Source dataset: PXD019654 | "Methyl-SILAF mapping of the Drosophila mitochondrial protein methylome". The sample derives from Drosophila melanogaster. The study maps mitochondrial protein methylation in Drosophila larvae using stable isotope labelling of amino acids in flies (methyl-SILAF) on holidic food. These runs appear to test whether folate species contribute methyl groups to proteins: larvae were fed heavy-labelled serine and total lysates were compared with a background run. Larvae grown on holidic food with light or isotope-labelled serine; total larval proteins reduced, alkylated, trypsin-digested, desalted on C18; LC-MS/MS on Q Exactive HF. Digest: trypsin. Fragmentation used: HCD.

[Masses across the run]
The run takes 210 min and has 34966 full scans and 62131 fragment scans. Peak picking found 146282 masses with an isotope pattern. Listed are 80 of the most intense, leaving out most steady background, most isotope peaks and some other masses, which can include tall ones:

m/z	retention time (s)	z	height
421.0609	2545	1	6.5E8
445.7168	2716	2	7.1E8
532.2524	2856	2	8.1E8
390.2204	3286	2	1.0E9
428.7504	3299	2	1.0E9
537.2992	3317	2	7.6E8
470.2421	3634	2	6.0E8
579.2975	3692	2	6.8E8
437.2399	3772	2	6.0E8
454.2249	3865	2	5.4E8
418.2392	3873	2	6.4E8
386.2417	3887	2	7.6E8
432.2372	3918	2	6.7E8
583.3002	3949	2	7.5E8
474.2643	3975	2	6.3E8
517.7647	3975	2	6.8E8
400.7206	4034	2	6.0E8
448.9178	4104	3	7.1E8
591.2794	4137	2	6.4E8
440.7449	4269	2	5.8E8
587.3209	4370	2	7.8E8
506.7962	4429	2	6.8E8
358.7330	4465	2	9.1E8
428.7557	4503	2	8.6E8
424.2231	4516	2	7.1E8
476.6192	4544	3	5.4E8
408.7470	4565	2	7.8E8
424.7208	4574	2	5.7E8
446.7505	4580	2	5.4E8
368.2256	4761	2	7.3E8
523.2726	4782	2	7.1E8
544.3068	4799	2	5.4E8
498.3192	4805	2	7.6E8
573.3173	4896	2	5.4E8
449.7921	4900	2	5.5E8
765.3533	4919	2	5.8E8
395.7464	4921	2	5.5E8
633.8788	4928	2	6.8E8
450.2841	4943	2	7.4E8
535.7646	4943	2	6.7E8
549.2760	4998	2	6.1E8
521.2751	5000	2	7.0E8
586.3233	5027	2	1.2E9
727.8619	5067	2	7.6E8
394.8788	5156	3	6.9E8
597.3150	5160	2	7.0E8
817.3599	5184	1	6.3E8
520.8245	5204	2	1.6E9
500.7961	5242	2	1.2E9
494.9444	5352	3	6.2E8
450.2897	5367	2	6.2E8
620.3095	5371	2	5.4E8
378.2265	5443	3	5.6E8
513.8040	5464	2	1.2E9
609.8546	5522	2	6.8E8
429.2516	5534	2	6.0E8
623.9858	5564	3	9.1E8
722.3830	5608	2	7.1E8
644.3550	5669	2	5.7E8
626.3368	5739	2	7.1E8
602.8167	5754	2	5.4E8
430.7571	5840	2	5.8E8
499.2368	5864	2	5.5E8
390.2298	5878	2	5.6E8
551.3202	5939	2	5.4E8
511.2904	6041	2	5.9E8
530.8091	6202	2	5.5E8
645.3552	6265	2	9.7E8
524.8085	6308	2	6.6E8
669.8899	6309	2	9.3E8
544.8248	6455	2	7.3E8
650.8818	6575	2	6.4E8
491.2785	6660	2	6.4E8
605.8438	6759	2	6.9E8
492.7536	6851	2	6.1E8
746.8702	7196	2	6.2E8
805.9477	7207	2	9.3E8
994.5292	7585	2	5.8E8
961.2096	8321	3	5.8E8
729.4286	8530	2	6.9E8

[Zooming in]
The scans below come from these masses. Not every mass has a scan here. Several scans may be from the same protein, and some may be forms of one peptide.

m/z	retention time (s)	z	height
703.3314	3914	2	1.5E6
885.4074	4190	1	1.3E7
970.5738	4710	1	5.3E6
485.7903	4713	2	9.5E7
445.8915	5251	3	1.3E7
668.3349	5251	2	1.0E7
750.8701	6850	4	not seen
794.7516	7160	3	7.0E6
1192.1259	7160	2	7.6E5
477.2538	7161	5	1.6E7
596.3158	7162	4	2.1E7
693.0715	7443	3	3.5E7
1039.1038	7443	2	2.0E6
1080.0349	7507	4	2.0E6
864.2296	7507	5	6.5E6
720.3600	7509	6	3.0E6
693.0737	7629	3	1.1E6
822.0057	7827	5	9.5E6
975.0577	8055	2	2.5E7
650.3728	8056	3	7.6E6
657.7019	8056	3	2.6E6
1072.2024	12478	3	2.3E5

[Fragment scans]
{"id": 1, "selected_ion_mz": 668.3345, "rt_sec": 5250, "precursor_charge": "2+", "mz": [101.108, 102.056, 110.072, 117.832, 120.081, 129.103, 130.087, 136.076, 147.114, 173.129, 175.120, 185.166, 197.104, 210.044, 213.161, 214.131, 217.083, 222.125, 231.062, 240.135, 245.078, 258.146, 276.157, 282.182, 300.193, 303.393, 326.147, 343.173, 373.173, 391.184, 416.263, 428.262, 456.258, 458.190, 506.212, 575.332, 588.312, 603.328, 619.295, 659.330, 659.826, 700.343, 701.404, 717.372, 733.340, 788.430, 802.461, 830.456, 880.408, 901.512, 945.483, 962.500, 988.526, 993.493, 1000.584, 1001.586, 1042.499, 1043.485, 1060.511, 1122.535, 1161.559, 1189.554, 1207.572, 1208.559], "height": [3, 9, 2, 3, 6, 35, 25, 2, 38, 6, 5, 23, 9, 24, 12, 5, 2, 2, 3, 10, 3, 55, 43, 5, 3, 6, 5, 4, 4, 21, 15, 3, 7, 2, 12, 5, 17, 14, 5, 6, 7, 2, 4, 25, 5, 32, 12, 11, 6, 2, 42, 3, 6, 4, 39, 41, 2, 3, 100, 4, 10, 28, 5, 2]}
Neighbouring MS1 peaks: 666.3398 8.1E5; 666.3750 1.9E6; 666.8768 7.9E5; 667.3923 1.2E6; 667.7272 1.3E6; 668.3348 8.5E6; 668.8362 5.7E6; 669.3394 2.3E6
Ions assigned: 147.11 (y1), 276.16 (y2), 391.18 (y3), 506.21 (y4), 619.30 (y5), 733.34 (y6), 880.41 (y7), 993.49 (y8), 1122.54 (y9), 214.13 (b2), 343.17 (b3), 456.26 (b4), 603.33 (b5), 717.37 (b6), 830.46 (b7), 945.48 (b8), 1060.51 (b9), 1189.55 (b10), 129.10 (y1-H2O), 130.09 (y1-NH3), 258.15 (y2-H2O), 373.17 (y3-H2O), 197.10 (b2-NH3), 326.15 (b3-NH3), 700.34 (b6-NH3), 1042.50 (b9-H2O), 1043.49 (b9-NH3), 428.26 (a4), 575.33 (a5), 802.46 (a7), 1161.56 (a10), 659.33 (prec-H2O²⁺), 659.83 (prec-NH3²⁺), 217.08 (int(DE-CO)), 231.06 (int(DD)), 245.08 (int(DE)), 458.19 (int(NLDD)), 101.11 (immonium K), 102.06 (immonium E), 120.08 (immonium F)
Peptide call: GRELFNLDDEK (very high)
From: Serine hydroxymethyltransferase (Shmt, Q9W457)

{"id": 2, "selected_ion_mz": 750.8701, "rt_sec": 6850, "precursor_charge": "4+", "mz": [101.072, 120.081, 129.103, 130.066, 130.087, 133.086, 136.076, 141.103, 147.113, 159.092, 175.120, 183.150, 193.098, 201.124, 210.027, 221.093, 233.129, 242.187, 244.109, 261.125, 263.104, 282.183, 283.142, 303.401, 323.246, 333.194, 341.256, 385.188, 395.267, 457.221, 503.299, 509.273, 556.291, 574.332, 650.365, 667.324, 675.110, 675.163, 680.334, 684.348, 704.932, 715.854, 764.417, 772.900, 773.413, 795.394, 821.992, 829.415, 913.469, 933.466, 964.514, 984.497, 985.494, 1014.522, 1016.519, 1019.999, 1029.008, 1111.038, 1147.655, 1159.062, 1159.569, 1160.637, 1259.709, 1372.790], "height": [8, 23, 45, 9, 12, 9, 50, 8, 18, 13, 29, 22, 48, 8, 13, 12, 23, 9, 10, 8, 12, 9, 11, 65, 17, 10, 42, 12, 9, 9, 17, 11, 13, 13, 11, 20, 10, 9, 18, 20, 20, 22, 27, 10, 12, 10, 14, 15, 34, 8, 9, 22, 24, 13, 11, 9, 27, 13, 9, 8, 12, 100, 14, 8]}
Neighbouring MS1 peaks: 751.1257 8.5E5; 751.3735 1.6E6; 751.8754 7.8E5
Ions assigned: 175.12 (y1), 680.33 (y11²⁺), 715.85 (y12²⁺), 829.42 (y14²⁺), 913.47 (y16²⁺), 985.49 (y18²⁺), 1029.01 (y19²⁺), 1159.06 (y21²⁺), 244.11 (b2), 457.22 (b4), 556.29 (b5), 684.35 (b6), 1020.00 (y19-H2O²⁺), 667.32 (b6-NH3), 283.14 (int(PAN)), 101.07 (immonium Q), 136.08 (immonium Y), 159.09 (immonium W), 1159.57 (y21²⁺ isotope)
Peptide call: WGVNVQPYSGSPANLAVYTGVC[Carbamidomethyl]RPHDR (high)
From: Serine hydroxymethyltransferase (Shmt, Q9W457)

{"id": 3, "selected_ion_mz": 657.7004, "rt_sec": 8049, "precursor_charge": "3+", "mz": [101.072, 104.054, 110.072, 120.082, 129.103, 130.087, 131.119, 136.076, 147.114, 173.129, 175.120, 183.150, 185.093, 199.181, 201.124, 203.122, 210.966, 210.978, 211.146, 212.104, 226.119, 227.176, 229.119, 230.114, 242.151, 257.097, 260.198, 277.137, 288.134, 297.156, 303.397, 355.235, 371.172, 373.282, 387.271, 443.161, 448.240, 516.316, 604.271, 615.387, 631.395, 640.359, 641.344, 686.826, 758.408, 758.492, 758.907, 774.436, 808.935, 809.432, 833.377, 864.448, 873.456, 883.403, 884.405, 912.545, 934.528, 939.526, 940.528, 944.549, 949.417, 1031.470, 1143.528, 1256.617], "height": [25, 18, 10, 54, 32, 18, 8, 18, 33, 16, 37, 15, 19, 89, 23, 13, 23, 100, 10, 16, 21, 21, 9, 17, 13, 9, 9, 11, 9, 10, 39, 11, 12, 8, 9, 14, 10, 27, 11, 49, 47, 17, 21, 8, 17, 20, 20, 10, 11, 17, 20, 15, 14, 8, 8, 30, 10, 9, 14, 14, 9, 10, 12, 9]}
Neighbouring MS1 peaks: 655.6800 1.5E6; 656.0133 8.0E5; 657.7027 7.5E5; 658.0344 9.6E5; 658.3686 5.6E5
Ions assigned: 147.11 (y1), 260.20 (y2), 373.28 (y3), 912.55 (y8), 758.41 (y14²⁺), 808.94 (y15²⁺), 227.18 (b2), 355.24 (b3), 129.10 (y1-H2O), 130.09 (y1-NH3), 864.45 (y16-NH3²⁺), 199.18 (a2), 604.27 (int(PLAQGD[Cation:Na])), 101.07 (immonium Q), 758.91 (y14²⁺ isotope), 809.43 (y15²⁺ isotope)
Peptide call: LLQTPLAQGDPELAELIK plus a sodium ion in place of a proton (+21.982 Da), site not determined (low)
From: Serine hydroxymethyltransferase (Shmt, Q9W457), if the peptide is right

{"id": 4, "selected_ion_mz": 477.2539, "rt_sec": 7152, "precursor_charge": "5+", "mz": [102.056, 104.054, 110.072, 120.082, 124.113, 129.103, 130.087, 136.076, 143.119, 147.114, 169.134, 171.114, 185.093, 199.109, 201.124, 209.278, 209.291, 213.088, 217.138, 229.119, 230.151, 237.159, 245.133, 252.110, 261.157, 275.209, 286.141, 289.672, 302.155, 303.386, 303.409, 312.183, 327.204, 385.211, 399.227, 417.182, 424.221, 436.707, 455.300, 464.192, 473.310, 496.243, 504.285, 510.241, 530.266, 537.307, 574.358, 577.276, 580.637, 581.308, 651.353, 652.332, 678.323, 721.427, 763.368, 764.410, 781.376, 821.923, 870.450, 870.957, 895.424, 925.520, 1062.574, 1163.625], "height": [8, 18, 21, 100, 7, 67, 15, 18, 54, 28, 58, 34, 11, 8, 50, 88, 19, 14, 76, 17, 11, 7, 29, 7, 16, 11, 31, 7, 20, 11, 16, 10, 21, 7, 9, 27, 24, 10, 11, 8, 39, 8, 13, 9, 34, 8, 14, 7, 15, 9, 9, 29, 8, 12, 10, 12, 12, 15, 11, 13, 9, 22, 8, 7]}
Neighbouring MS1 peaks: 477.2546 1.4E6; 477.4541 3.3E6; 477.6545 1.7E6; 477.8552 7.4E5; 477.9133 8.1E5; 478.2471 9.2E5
Ions assigned: 147.11 (y1), 275.21 (y2), 473.31 (y4), 237.16 (y4²⁺), 574.36 (y5), 721.43 (y6), 925.52 (y8), 1062.57 (y9), 1163.63 (y10), 764.41 (y14²⁺), 821.92 (y15²⁺), 870.45 (y16²⁺), 580.64 (y16³⁺), 245.13 (b2), 302.16 (b3), 530.27 (b5), 129.10 (y1-H2O), 130.09 (y1-NH3), 455.30 (y4-H2O), 217.14 (a2), 252.11 (int(GGH)), 286.14 (int(GLD)), 327.20 (int(PTK)), 399.23 (int(GLDL)), 417.18 (int(MGLD)), 464.19 (int(PDGGH)), 577.28 (int(PDGGHL)), 104.05 (immonium M), 110.07 (immonium H), 120.08 (immonium F), 870.96 (y16²⁺ isotope)
Peptide call: IMGLDLPDGGHLTHGFFTPTKK (very high)
From: Serine hydroxymethyltransferase (Shmt, Q9W457)
Probably co-isolated: FKDIFEDLYNK, charge 3, m/z 477.91; its peaks: 261.16 (y2), 424.22 (y3), 504.29 (b4), 537.31 (y4), 651.35 (b5), 652.33 (y5), 781.38 (y6), 895.42 (b7)

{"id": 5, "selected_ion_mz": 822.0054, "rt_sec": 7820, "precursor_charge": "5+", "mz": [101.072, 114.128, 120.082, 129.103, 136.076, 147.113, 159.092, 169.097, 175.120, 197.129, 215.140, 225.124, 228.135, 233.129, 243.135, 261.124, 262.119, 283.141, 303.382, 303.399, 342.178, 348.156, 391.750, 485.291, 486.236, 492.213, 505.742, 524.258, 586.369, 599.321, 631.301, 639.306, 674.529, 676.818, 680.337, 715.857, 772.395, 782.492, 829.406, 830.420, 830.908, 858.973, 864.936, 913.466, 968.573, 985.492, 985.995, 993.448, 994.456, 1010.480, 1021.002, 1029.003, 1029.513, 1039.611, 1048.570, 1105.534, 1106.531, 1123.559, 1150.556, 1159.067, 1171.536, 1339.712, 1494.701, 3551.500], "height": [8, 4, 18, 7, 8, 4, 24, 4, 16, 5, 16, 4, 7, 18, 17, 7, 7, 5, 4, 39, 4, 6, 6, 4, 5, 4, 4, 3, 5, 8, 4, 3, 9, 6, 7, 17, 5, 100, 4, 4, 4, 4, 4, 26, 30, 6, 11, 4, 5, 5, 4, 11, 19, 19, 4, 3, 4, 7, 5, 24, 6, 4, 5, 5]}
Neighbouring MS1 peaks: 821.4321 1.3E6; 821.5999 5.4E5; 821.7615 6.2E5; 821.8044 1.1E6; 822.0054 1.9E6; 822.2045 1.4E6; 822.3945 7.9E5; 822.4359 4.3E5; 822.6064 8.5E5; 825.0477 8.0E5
Ions assigned: 175.12 (y1), 524.26 (y4), 680.34 (y11²⁺), 715.86 (y12²⁺), 772.40 (y13²⁺), 829.41 (y14²⁺), 864.94 (y15²⁺), 913.47 (y16²⁺), 985.49 (y18²⁺), 1029.00 (y19²⁺), 1159.07 (y21²⁺), 243.14 (b2), 830.42 (b14²⁺), 1150.56 (y21-NH3²⁺), 225.12 (b2-H2O), 486.24 (b4-H2O), 599.32 (b5-H2O), 215.14 (a2), 283.14 (int(PAN)), 342.18 (int(NVQ)), 348.16 (int(PYS)), 492.21 (int(PYSGS)), 101.07 (immonium Q), 120.08 (immonium F), 136.08 (immonium Y), 159.09 (immonium W), 986.00 (y18²⁺ isotope), 1029.51 (y19²⁺ isotope)
Peptide call: ELFNLDDEKWGVNVQPYSGSPANLAVYTGVC[Carbamidomethyl]RPHDR picked at isotope +2 (high)
From: Serine hydroxymethyltransferase (Shmt, Q9W457)

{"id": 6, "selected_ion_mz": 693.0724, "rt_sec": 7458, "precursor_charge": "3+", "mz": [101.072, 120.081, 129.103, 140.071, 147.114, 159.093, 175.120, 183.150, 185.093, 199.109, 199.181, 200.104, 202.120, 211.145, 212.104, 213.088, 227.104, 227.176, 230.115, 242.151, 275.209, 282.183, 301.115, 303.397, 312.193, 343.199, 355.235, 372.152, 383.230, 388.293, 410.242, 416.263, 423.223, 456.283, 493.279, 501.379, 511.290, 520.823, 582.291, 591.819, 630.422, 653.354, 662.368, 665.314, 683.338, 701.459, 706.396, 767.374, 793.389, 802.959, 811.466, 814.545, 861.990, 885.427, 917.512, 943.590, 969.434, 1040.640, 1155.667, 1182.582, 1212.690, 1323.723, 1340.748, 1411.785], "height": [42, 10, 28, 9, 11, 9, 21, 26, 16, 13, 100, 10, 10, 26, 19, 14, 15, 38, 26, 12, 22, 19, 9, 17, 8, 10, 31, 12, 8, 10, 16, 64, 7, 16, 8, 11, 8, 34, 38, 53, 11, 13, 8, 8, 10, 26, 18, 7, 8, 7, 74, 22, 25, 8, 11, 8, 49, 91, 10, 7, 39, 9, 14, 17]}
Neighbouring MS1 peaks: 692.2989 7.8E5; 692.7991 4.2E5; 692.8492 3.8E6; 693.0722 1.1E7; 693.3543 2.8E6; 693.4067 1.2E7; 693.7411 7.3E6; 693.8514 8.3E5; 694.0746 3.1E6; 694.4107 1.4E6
Ions assigned: 147.11 (y1), 275.21 (y2), 388.29 (y3), 501.38 (y4), 630.42 (y5), 701.46 (y6), 814.55 (y7), 943.59 (y8), 1040.64 (y9), 520.82 (y9²⁺), 1155.67 (y10), 1212.69 (y11), 1340.75 (y12), 1411.79 (y13), 706.40 (y13²⁺), 811.47 (y15²⁺), 861.99 (y16²⁺), 227.18 (b2), 355.24 (b3), 456.28 (b4), 129.10 (y1-H2O), 1323.72 (y12-NH3), 662.37 (y12-NH3²⁺), 802.96 (y15-NH3²⁺), 917.51 (y17-NH3²⁺), 199.18 (a2), 183.15 (int(PL-CO)), 185.09 (int(DP-CO)), 199.11 (int(TP)), 200.10 (int(AQ)), 202.12 (int(QT-CO)), 211.15 (int(PL)), 212.10 (int(QT-H2O)), 213.09 (int(DP)), 227.10 (int(PE)), 230.12 (int(QT)), 242.15 (int(LQ)), 282.18 (int(PLA)), 301.12 (int(QGD)), 312.19 (int(TPL)), 343.20 (int(LQT)), 372.15 (int(AQGD)), 383.23 (int(TPLA)), 410.24 (int(PLAQ)), 582.29 (int(PLAQGD)), 653.35 (int(PELAEL)), 101.07 (immonium Q)
Peptide call: LLQTPLAQGDPELAELIKK (very high)
From: Serine hydroxymethyltransferase (Shmt, Q9W457)

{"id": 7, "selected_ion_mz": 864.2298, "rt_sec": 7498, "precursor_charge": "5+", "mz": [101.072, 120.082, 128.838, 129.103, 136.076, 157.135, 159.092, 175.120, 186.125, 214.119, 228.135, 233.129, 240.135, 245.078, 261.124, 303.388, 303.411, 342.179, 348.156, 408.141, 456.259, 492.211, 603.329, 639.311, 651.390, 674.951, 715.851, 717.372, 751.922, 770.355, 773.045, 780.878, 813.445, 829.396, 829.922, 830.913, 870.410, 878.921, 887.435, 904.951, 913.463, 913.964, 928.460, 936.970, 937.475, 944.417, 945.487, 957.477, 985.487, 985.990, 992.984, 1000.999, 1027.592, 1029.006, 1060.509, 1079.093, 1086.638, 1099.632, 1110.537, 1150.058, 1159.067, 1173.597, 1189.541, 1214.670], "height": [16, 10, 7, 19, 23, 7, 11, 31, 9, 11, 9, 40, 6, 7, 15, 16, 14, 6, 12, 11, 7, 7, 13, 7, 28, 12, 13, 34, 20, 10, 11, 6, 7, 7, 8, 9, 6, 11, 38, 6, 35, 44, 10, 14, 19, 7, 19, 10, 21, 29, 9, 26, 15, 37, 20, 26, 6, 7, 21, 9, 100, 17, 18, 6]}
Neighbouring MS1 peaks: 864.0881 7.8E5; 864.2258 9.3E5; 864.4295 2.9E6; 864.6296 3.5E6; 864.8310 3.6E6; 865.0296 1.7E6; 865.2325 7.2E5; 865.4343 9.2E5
Against scan 2, this peptide measures about 1316.66 Da heavier. The peaks in common include scan 2's y1, y12²⁺, y16²⁺, y18²⁺, y19²⁺ and y21²⁺.
Ions assigned: 175.12 (y1), 715.85 (y12²⁺), 913.46 (y16²⁺), 985.49 (y18²⁺), 1029.01 (y19²⁺), 1110.54 (y20²⁺), 1159.07 (y21²⁺), 773.05 (y21³⁺), 456.26 (b4), 603.33 (b5), 717.37 (b6), 945.49 (b8), 1060.51 (b9), 780.88 (b13²⁺), 887.44 (b15²⁺), 936.97 (b16²⁺), 1001.00 (b17²⁺), 904.95 (y16-NH3²⁺), 1150.06 (y21-H2O²⁺), 928.46 (b8-NH3), 878.92 (b15-NH3²⁺), 186.13 (int(VN-CO)), 214.12 (int(VN)), 228.14 (int(NL)), 233.13 (int(PY-CO)), 245.08 (int(DE)), 261.12 (int(PY)), 342.18 (int(NVQ)), 348.16 (int(PYS)), 492.21 (int(PYSGS)), 101.07 (immonium Q), 120.08 (immonium F), 136.08 (immonium Y), 159.09 (immonium W), 913.96 (y16²⁺ isotope), 937.48 (b16²⁺ isotope), 985.99 (y18²⁺ isotope)
Peptide call: GRELFNLDDEKWGVNVQPYSGSPANLAVYTGVC[Carbamidomethyl]RPHDR (high)
From: Serine hydroxymethyltransferase (Shmt, Q9W457)

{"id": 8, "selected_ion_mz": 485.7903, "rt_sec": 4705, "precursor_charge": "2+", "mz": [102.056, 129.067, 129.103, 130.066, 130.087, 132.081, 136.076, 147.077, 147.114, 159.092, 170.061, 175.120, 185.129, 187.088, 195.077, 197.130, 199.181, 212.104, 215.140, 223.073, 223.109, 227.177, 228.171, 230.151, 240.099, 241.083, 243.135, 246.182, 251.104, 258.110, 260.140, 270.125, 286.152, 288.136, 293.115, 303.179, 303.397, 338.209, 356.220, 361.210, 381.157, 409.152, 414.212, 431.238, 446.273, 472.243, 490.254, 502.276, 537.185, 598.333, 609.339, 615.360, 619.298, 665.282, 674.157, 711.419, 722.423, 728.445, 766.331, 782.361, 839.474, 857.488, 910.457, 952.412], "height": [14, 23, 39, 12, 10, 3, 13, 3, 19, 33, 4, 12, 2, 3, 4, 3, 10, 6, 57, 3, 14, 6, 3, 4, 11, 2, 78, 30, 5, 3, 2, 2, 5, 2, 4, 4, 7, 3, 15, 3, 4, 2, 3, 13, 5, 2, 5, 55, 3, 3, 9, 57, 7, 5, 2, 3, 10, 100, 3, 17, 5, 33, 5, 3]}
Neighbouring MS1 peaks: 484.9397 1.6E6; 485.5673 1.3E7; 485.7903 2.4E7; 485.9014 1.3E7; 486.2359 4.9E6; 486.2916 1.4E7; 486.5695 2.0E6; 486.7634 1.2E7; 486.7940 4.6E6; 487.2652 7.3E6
Ions assigned: 175.12 (y1), 303.18 (y2), 431.24 (y3), 502.28 (y4), 615.36 (y5), 728.45 (y6), 857.49 (y7), 243.14 (b2), 356.22 (b3), 286.15 (y2-NH3), 414.21 (y3-NH3), 598.33 (y5-NH3), 711.42 (y6-NH3), 839.47 (y7-H2O), 338.21 (b3-H2O), 215.14 (a2), 185.13 (int(LA)), 199.18 (int(LL-CO)), 227.18 (int(LL)), 102.06 (immonium E)
Peptide call: IELLAQQR (very high)
From: Serine hydroxymethyltransferase (Shmt, Q9W457)
Probably co-isolated: EQWTKYEEDVK, charge 3, m/z 485.57; its peaks: 147.11 (y1), 246.18 (y2), 258.11 (b2), 361.21 (y3), 490.25 (y4), 619.30 (y5), 782.36 (y6), 910.46 (y7)

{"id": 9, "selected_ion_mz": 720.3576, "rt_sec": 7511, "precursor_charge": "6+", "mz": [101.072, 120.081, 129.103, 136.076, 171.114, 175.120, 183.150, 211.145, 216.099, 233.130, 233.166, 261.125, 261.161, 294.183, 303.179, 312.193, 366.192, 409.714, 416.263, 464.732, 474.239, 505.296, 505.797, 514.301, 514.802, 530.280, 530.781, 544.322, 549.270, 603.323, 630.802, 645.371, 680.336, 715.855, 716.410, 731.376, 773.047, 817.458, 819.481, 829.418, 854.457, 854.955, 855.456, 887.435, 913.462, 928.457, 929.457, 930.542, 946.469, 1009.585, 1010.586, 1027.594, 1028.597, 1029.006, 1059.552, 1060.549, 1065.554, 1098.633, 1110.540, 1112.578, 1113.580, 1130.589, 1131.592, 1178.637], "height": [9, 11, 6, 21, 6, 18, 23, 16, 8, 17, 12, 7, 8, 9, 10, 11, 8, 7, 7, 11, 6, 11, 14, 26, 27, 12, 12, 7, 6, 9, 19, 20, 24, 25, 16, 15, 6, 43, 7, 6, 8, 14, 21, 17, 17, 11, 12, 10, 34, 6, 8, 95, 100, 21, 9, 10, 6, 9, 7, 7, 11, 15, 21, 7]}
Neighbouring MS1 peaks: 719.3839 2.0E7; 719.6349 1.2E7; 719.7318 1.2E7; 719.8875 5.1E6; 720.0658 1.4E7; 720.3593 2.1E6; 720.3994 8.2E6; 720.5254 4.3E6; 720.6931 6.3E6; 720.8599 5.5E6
The same neutral mass as scan 7, at another charge and at about the same time. The peaks in common include scan 7's b5, b15²⁺, y1, y12²⁺, y16²⁺, y19²⁺, y20²⁺ and y21³⁺.
Ions assigned: 175.12 (y1), 549.27 (y9²⁺), 630.80 (y10²⁺), 680.34 (y11²⁺), 715.86 (y12²⁺), 829.42 (y14²⁺), 913.46 (y16²⁺), 1029.01 (y19²⁺), 1110.54 (y20²⁺), 773.05 (y21³⁺), 603.32 (b5), 887.44 (b15²⁺), 928.46 (b8-NH3), 464.73 (b8-NH3²⁺), 101.07 (immonium Q), 120.08 (immonium F), 136.08 (immonium Y), 929.46 (b8-NH3 isotope)
Peptide call: GRELFNLDDEKWGVNVQPYSGSPANLAVYTGVC[Carbamidomethyl]RPHDR (high)
From: Serine hydroxymethyltransferase (Shmt, Q9W457)
Probably co-isolated: TPIGSFQSQLAPLTATQLGAR, charge 3, m/z 719.73; its peaks: 303.18 (y3), 312.19 (b3), 416.26 (y4), 544.32 (y5), 645.37 (y6), 716.41 (y7), 731.38 (b7), 817.46 (y8), 930.54 (y9), 946.47 (b9), 1027.59 (y10), 1059.55 (b10), 1098.63 (y11), 1130.59 (b11)

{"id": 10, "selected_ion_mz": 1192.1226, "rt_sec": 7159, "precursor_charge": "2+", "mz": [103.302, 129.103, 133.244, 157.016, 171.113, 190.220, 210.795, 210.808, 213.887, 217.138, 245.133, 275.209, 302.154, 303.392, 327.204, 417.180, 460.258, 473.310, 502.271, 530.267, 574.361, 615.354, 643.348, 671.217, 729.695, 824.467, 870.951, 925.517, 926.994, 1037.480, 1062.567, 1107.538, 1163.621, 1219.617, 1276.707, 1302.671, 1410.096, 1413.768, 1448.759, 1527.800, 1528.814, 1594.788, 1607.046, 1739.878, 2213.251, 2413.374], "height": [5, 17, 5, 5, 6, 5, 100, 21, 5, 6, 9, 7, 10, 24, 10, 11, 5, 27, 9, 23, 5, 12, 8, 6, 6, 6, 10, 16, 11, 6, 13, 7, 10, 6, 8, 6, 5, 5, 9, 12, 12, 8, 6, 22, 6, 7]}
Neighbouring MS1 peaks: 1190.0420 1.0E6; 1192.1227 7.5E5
Ions assigned: 275.21 (y2), 473.31 (y4), 574.36 (y5), 925.52 (y8), 1062.57 (y9), 1163.62 (y10), 1276.71 (y11), 1413.77 (y12), 1527.80 (y14), 1739.88 (y16), 926.99 (y17²⁺), 245.13 (b2), 302.15 (b3), 530.27 (b5), 643.35 (b6), 1219.62 (b12), 129.10 (y1-H2O), 1302.67 (b13-H2O), 217.14 (a2), 502.27 (a5), 615.35 (a6), 327.20 (int(PTK)), 417.18 (int(MGLD)), 1528.81 (y14 isotope)
Peptide call: IMGLDLPDGGHLTHGFFTPTKK picked at isotope +1 (very high)
From: Serine hydroxymethyltransferase (Shmt, Q9W457)

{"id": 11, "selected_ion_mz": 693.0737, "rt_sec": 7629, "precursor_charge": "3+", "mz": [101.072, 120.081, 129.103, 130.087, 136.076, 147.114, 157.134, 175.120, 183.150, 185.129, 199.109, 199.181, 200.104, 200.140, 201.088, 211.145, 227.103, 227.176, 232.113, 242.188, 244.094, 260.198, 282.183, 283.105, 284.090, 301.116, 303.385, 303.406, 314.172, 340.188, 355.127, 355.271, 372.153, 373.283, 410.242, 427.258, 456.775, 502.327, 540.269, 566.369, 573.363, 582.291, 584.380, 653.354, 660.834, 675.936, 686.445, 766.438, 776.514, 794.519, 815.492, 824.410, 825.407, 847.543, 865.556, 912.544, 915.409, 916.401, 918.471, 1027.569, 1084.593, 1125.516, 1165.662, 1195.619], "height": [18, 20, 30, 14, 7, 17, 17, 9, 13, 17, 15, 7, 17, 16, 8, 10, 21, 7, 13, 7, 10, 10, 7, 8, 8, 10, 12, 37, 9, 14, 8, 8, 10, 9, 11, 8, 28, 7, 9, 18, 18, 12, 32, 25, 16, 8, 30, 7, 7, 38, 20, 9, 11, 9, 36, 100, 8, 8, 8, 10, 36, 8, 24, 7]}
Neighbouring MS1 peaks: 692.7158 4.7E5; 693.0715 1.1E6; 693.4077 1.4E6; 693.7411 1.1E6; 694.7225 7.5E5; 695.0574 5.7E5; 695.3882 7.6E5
Ions assigned: 147.11 (y1), 260.20 (y2), 373.28 (y3), 502.33 (y4), 573.36 (y5), 686.45 (y6), 815.49 (y7), 912.54 (y8), 456.78 (y8²⁺), 1027.57 (y9), 1084.59 (y10), 242.19 (b2), 355.27 (b3), 584.38 (b5), 794.52 (b7), 865.56 (b8), 1165.66 (b11), 129.10 (y1-H2O), 130.09 (y1-NH3), 1195.62 (y11-NH3), 566.37 (b5-H2O), 776.51 (b7-H2O), 847.54 (b8-H2O), 157.13 (int(LA-CO)), 183.15 (int(PL-CO)), 185.13 (int(LA)), 199.11 (int(TP)), 199.18 (int(LL-CO)), 200.10 (int(AQ)), 201.09 (int(AE)), 211.15 (int(PL)), 227.10 (int(PE)), 227.18 (int(LL)), 282.18 (int(PLA)), 301.12 (int(QGD)), 314.17 (int(ELA)), 340.19 (int(PEL)), 372.15 (int(AQGD)), 410.24 (int(PLAQ)), 427.26 (int(LAEL)), 540.27 (int(PELAE)), 582.29 (int(PLAQGD)), 653.35 (int(PELAEL)), 101.07 (immonium Q)
Peptide call: KLLQTPLAQGDPELAELIK (very high)
From: Serine hydroxymethyltransferase (Shmt, Q9W457)

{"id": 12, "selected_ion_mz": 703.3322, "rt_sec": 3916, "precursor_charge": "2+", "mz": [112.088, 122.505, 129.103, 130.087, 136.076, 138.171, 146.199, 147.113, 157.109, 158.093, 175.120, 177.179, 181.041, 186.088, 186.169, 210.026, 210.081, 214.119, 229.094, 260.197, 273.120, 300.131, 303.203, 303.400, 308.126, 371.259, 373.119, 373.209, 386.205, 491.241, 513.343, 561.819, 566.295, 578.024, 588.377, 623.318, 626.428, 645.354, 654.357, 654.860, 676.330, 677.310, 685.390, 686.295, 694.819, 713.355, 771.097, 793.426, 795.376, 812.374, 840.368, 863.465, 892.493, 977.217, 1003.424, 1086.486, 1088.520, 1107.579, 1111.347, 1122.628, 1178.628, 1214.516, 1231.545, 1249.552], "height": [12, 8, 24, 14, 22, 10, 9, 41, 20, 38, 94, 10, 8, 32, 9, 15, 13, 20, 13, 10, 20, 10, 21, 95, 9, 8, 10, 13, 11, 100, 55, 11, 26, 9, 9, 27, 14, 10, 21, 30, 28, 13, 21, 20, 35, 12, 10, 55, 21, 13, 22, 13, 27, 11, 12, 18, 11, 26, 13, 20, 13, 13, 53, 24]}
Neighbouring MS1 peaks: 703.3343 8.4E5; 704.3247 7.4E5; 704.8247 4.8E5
Ions assigned: 175.12 (y1), 566.30 (y4), 1086.49 (y9), 1249.55 (y10), 840.37 (b7), 1003.42 (b8), 1231.55 (b10), 157.11 (y1-H2O), 158.09 (y1-NH3), 273.12 (y2-NH3), 386.21 (y3-NH3), 1214.52 (b10-NH3), 812.37 (a7), 694.82 (prec-NH3²⁺), 229.09 (int(GGN)), 112.09 (immonium R-NH3), 136.08 (immonium Y)
Peptide call: RYYGGNEYIDR (high)
From: Serine hydroxymethyltransferase (Shmt, Q9W457)

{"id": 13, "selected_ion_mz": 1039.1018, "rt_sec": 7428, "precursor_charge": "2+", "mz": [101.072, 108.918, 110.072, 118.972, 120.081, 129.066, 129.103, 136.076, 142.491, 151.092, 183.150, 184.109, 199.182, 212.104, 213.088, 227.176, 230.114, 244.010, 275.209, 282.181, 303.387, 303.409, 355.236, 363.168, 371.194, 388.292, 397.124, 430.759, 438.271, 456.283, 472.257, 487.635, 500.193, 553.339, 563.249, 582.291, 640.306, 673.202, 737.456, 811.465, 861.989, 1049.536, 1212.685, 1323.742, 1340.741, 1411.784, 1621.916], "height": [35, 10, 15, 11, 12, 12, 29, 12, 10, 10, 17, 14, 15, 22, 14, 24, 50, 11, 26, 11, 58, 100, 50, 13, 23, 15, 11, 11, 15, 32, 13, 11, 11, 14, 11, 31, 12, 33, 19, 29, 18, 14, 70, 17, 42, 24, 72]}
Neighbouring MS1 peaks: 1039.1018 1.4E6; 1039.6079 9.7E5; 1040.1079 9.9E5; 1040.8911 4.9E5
Same neutral mass as scan 6, at another charge. The peaks in common include that scan's b4, y2, y3, y11, y12, y13, y15²⁺ and y16²⁺.
Ions assigned: 275.21 (y2), 388.29 (y3), 1212.69 (y11), 1340.74 (y12), 1411.78 (y13), 1621.92 (y15), 811.47 (y15²⁺), 861.99 (y16²⁺), 227.18 (b2), 355.24 (b3), 456.28 (b4), 553.34 (b5), 737.46 (b7), 129.10 (y1-H2O), 438.27 (b4-H2O), 199.18 (a2), 212.10 (int(QT-H2O)), 213.09 (int(DP)), 230.11 (int(QT)), 282.18 (int(PLA)), 582.29 (int(PLAQGD)), 101.07 (immonium Q)
Peptide call: LLQTPLAQGDPELAELIKK (very high)
From: Serine hydroxymethyltransferase (Shmt, Q9W457)

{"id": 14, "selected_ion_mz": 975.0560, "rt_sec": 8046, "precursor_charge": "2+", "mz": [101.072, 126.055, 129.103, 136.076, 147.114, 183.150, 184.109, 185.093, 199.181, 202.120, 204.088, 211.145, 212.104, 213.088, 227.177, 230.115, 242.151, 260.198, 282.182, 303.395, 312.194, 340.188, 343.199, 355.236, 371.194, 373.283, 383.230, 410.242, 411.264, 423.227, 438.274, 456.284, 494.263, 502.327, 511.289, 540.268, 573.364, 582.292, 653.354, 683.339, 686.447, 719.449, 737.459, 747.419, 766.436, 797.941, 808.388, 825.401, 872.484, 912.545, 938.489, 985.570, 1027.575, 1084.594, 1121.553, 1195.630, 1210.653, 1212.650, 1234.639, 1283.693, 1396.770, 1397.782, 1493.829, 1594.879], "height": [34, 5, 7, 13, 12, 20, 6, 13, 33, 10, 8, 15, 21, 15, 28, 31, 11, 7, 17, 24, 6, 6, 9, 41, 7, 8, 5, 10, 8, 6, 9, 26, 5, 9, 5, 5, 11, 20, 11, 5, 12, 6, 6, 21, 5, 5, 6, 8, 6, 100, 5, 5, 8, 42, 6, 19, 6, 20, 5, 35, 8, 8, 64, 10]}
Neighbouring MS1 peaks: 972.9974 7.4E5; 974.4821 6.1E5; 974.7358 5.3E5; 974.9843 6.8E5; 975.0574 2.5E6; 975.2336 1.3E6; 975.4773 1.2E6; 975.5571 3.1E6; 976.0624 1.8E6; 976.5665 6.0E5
Against scan 13, the neutral mass is about 128.09 Da lighter. Recurring here: that scan's b2, b3, b4 and b7. Shifted by that mass: scan 13's y2 to 147.11 (y1 here), y3 to 260.20 (y2 here), y11 to 1084.59 (y10 here), y12 to 1212.65 (y11 here), y13 to 1283.69 (y12 here).
Ions assigned: 147.11 (y1), 260.20 (y2), 373.28 (y3), 502.33 (y4), 573.36 (y5), 686.45 (y6), 912.55 (y8), 1027.58 (y9), 1084.59 (y10), 1212.65 (y11), 1283.69 (y12), 1396.77 (y13), 1493.83 (y14), 747.42 (y14²⁺), 1594.88 (y15), 797.94 (y15²⁺), 227.18 (b2), 355.24 (b3), 456.28 (b4), 737.46 (b7), 129.10 (y1-H2O), 1195.63 (y11-NH3), 438.27 (b4-H2O), 719.45 (b7-H2O), 199.18 (a2), 183.15 (int(PL-CO)), 185.09 (int(DP-CO)), 202.12 (int(QT-CO)), 211.15 (int(PL)), 212.10 (int(QT-H2O)), 213.09 (int(DP)), 230.12 (int(QT)), 242.15 (int(LQ)), 282.18 (int(PLA)), 312.19 (int(TPL)), 340.19 (int(PEL)), 343.20 (int(LQT)), 383.23 (int(TPLA)), 410.24 (int(PLAQ)), 540.27 (int(PELAE)), 582.29 (int(PLAQGD)), 653.35 (int(PELAEL)), 101.07 (immonium Q), 1397.78 (y13 isotope)
Peptide call: LLQTPLAQGDPELAELIK (very high)
From: Serine hydroxymethyltransferase (Shmt, Q9W457)

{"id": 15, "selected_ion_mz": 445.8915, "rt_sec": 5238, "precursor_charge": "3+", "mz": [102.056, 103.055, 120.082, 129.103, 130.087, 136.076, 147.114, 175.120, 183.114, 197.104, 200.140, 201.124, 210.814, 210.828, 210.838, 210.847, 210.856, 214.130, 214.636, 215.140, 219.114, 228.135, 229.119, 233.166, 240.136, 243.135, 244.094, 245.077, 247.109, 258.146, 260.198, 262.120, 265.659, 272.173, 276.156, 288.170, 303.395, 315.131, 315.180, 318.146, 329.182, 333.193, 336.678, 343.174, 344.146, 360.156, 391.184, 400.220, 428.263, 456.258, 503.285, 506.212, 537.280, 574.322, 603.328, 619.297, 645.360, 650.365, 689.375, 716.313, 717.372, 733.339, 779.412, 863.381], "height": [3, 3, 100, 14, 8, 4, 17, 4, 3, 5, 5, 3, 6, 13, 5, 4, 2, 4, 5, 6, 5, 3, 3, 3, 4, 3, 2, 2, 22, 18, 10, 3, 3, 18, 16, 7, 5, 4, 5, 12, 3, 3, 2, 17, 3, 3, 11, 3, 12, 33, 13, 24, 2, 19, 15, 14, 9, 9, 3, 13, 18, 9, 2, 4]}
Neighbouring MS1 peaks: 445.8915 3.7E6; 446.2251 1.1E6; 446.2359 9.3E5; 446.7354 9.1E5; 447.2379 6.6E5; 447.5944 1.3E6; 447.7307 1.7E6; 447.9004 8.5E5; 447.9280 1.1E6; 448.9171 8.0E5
The same neutral mass as scan 1, in a different charge state and at about the same time. Shared peaks include scan 1's b5, b6, y1, y2, y3, y4, y5 and y6.
Ions assigned: 147.11 (y1), 276.16 (y2), 391.18 (y3), 506.21 (y4), 619.30 (y5), 733.34 (y6), 214.13 (b2), 343.17 (b3), 456.26 (b4), 603.33 (b5), 717.37 (b6), 129.10 (y1-H2O), 130.09 (y1-NH3), 258.15 (y2-H2O), 716.31 (y6-NH3), 863.38 (y7-NH3), 197.10 (b2-NH3), 315.18 (a3), 428.26 (a4), 689.38 (a6), 200.14 (int(NL-CO)), 201.12 (int(LD-CO)), 215.14 (int(EL-CO)), 228.14 (int(NL)), 229.12 (int(LD)), 243.14 (int(EL)), 245.08 (int(DE)), 262.12 (int(FN)), 344.15 (int(LDD)), 102.06 (immonium E), 120.08 (immonium F)
Peptide call: GRELFNLDDEK (very high)
From: Serine hydroxymethyltransferase (Shmt, Q9W457)

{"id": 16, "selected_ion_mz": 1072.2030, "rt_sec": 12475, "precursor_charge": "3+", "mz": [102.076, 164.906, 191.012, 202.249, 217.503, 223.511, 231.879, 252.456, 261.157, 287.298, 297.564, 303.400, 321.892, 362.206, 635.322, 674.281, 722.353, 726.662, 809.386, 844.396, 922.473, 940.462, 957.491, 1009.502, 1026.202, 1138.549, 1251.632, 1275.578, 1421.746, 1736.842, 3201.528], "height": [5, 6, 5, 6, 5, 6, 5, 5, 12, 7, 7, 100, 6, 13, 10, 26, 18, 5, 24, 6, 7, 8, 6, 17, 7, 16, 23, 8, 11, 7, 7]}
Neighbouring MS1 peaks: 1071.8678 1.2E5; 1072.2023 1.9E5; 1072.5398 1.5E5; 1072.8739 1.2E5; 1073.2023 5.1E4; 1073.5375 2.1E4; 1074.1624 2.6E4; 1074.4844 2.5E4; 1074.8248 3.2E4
Ions assigned: 261.16 (y2), 362.21 (y3), 635.32 (y5), 722.35 (y6), 809.39 (y7), 922.47 (y8), 1009.50 (y9), 1138.55 (y10), 1251.63 (y11), 1421.75 (y13), 844.40 (b7), 957.49 (b8), 940.46 (b8-NH3)
Peptide call: QREGLEMIASENFTSVAVLESLSSC[Carbamidomethyl]LTNK picked at isotope +1 (high)
From: Serine hydroxymethyltransferase (Shmt, Q9W457)

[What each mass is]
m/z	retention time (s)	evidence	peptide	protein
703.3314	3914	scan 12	RYYGGNEYIDR	Shmt
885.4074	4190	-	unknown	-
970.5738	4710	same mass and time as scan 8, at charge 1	IELLAQQR	Shmt
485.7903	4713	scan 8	IELLAQQR	Shmt
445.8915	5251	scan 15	GRELFNLDDEK	Shmt
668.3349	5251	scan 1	GRELFNLDDEK	Shmt
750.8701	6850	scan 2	WGVNVQPYSGSPANLAVYTGVC[Carbamidomethyl]RPHDR	Shmt
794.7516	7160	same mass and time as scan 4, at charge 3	IMGLDLPDGGHLTHGFFTPTKK	Shmt
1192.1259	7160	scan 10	IMGLDLPDGGHLTHGFFTPTKK picked at isotope +1	Shmt
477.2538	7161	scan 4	IMGLDLPDGGHLTHGFFTPTKK	Shmt
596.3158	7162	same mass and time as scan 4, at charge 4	IMGLDLPDGGHLTHGFFTPTKK	Shmt
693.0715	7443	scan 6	LLQTPLAQGDPELAELIKK	Shmt
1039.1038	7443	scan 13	LLQTPLAQGDPELAELIKK	Shmt
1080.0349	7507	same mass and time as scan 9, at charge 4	GRELFNLDDEKWGVNVQPYSGSPANLAVYTGVC[Carbamidomethyl]RPHDR	Shmt
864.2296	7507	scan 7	GRELFNLDDEKWGVNVQPYSGSPANLAVYTGVC[Carbamidomethyl]RPHDR	Shmt
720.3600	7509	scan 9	GRELFNLDDEKWGVNVQPYSGSPANLAVYTGVC[Carbamidomethyl]RPHDR	Shmt
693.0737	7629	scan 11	KLLQTPLAQGDPELAELIK	Shmt
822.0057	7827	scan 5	ELFNLDDEKWGVNVQPYSGSPANLAVYTGVC[Carbamidomethyl]RPHDR picked at isotope +2	Shmt
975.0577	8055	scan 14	LLQTPLAQGDPELAELIK	Shmt
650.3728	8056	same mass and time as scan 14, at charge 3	LLQTPLAQGDPELAELIK	Shmt
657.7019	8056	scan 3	LLQTPLAQGDPELAELIK plus a sodium ion in place of a proton (+21.982 Da), site not determined (only a guess)	Shmt, if the peptide is right
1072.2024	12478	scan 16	QREGLEMIASENFTSVAVLESLSSC[Carbamidomethyl]LTNK picked at isotope +1	Shmt

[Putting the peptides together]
- Scans 1, 2, 4, 5, 6, 7, 8, 9, 10, 11, 12, 13, 14, 15 and 16: 11 peptides of Serine hydroxymethyltransferase (Shmt, Q9W457). These scans cover residues 75-94, 99-127 and 136-214 of its 537 residues. Scan 3 may belong here too.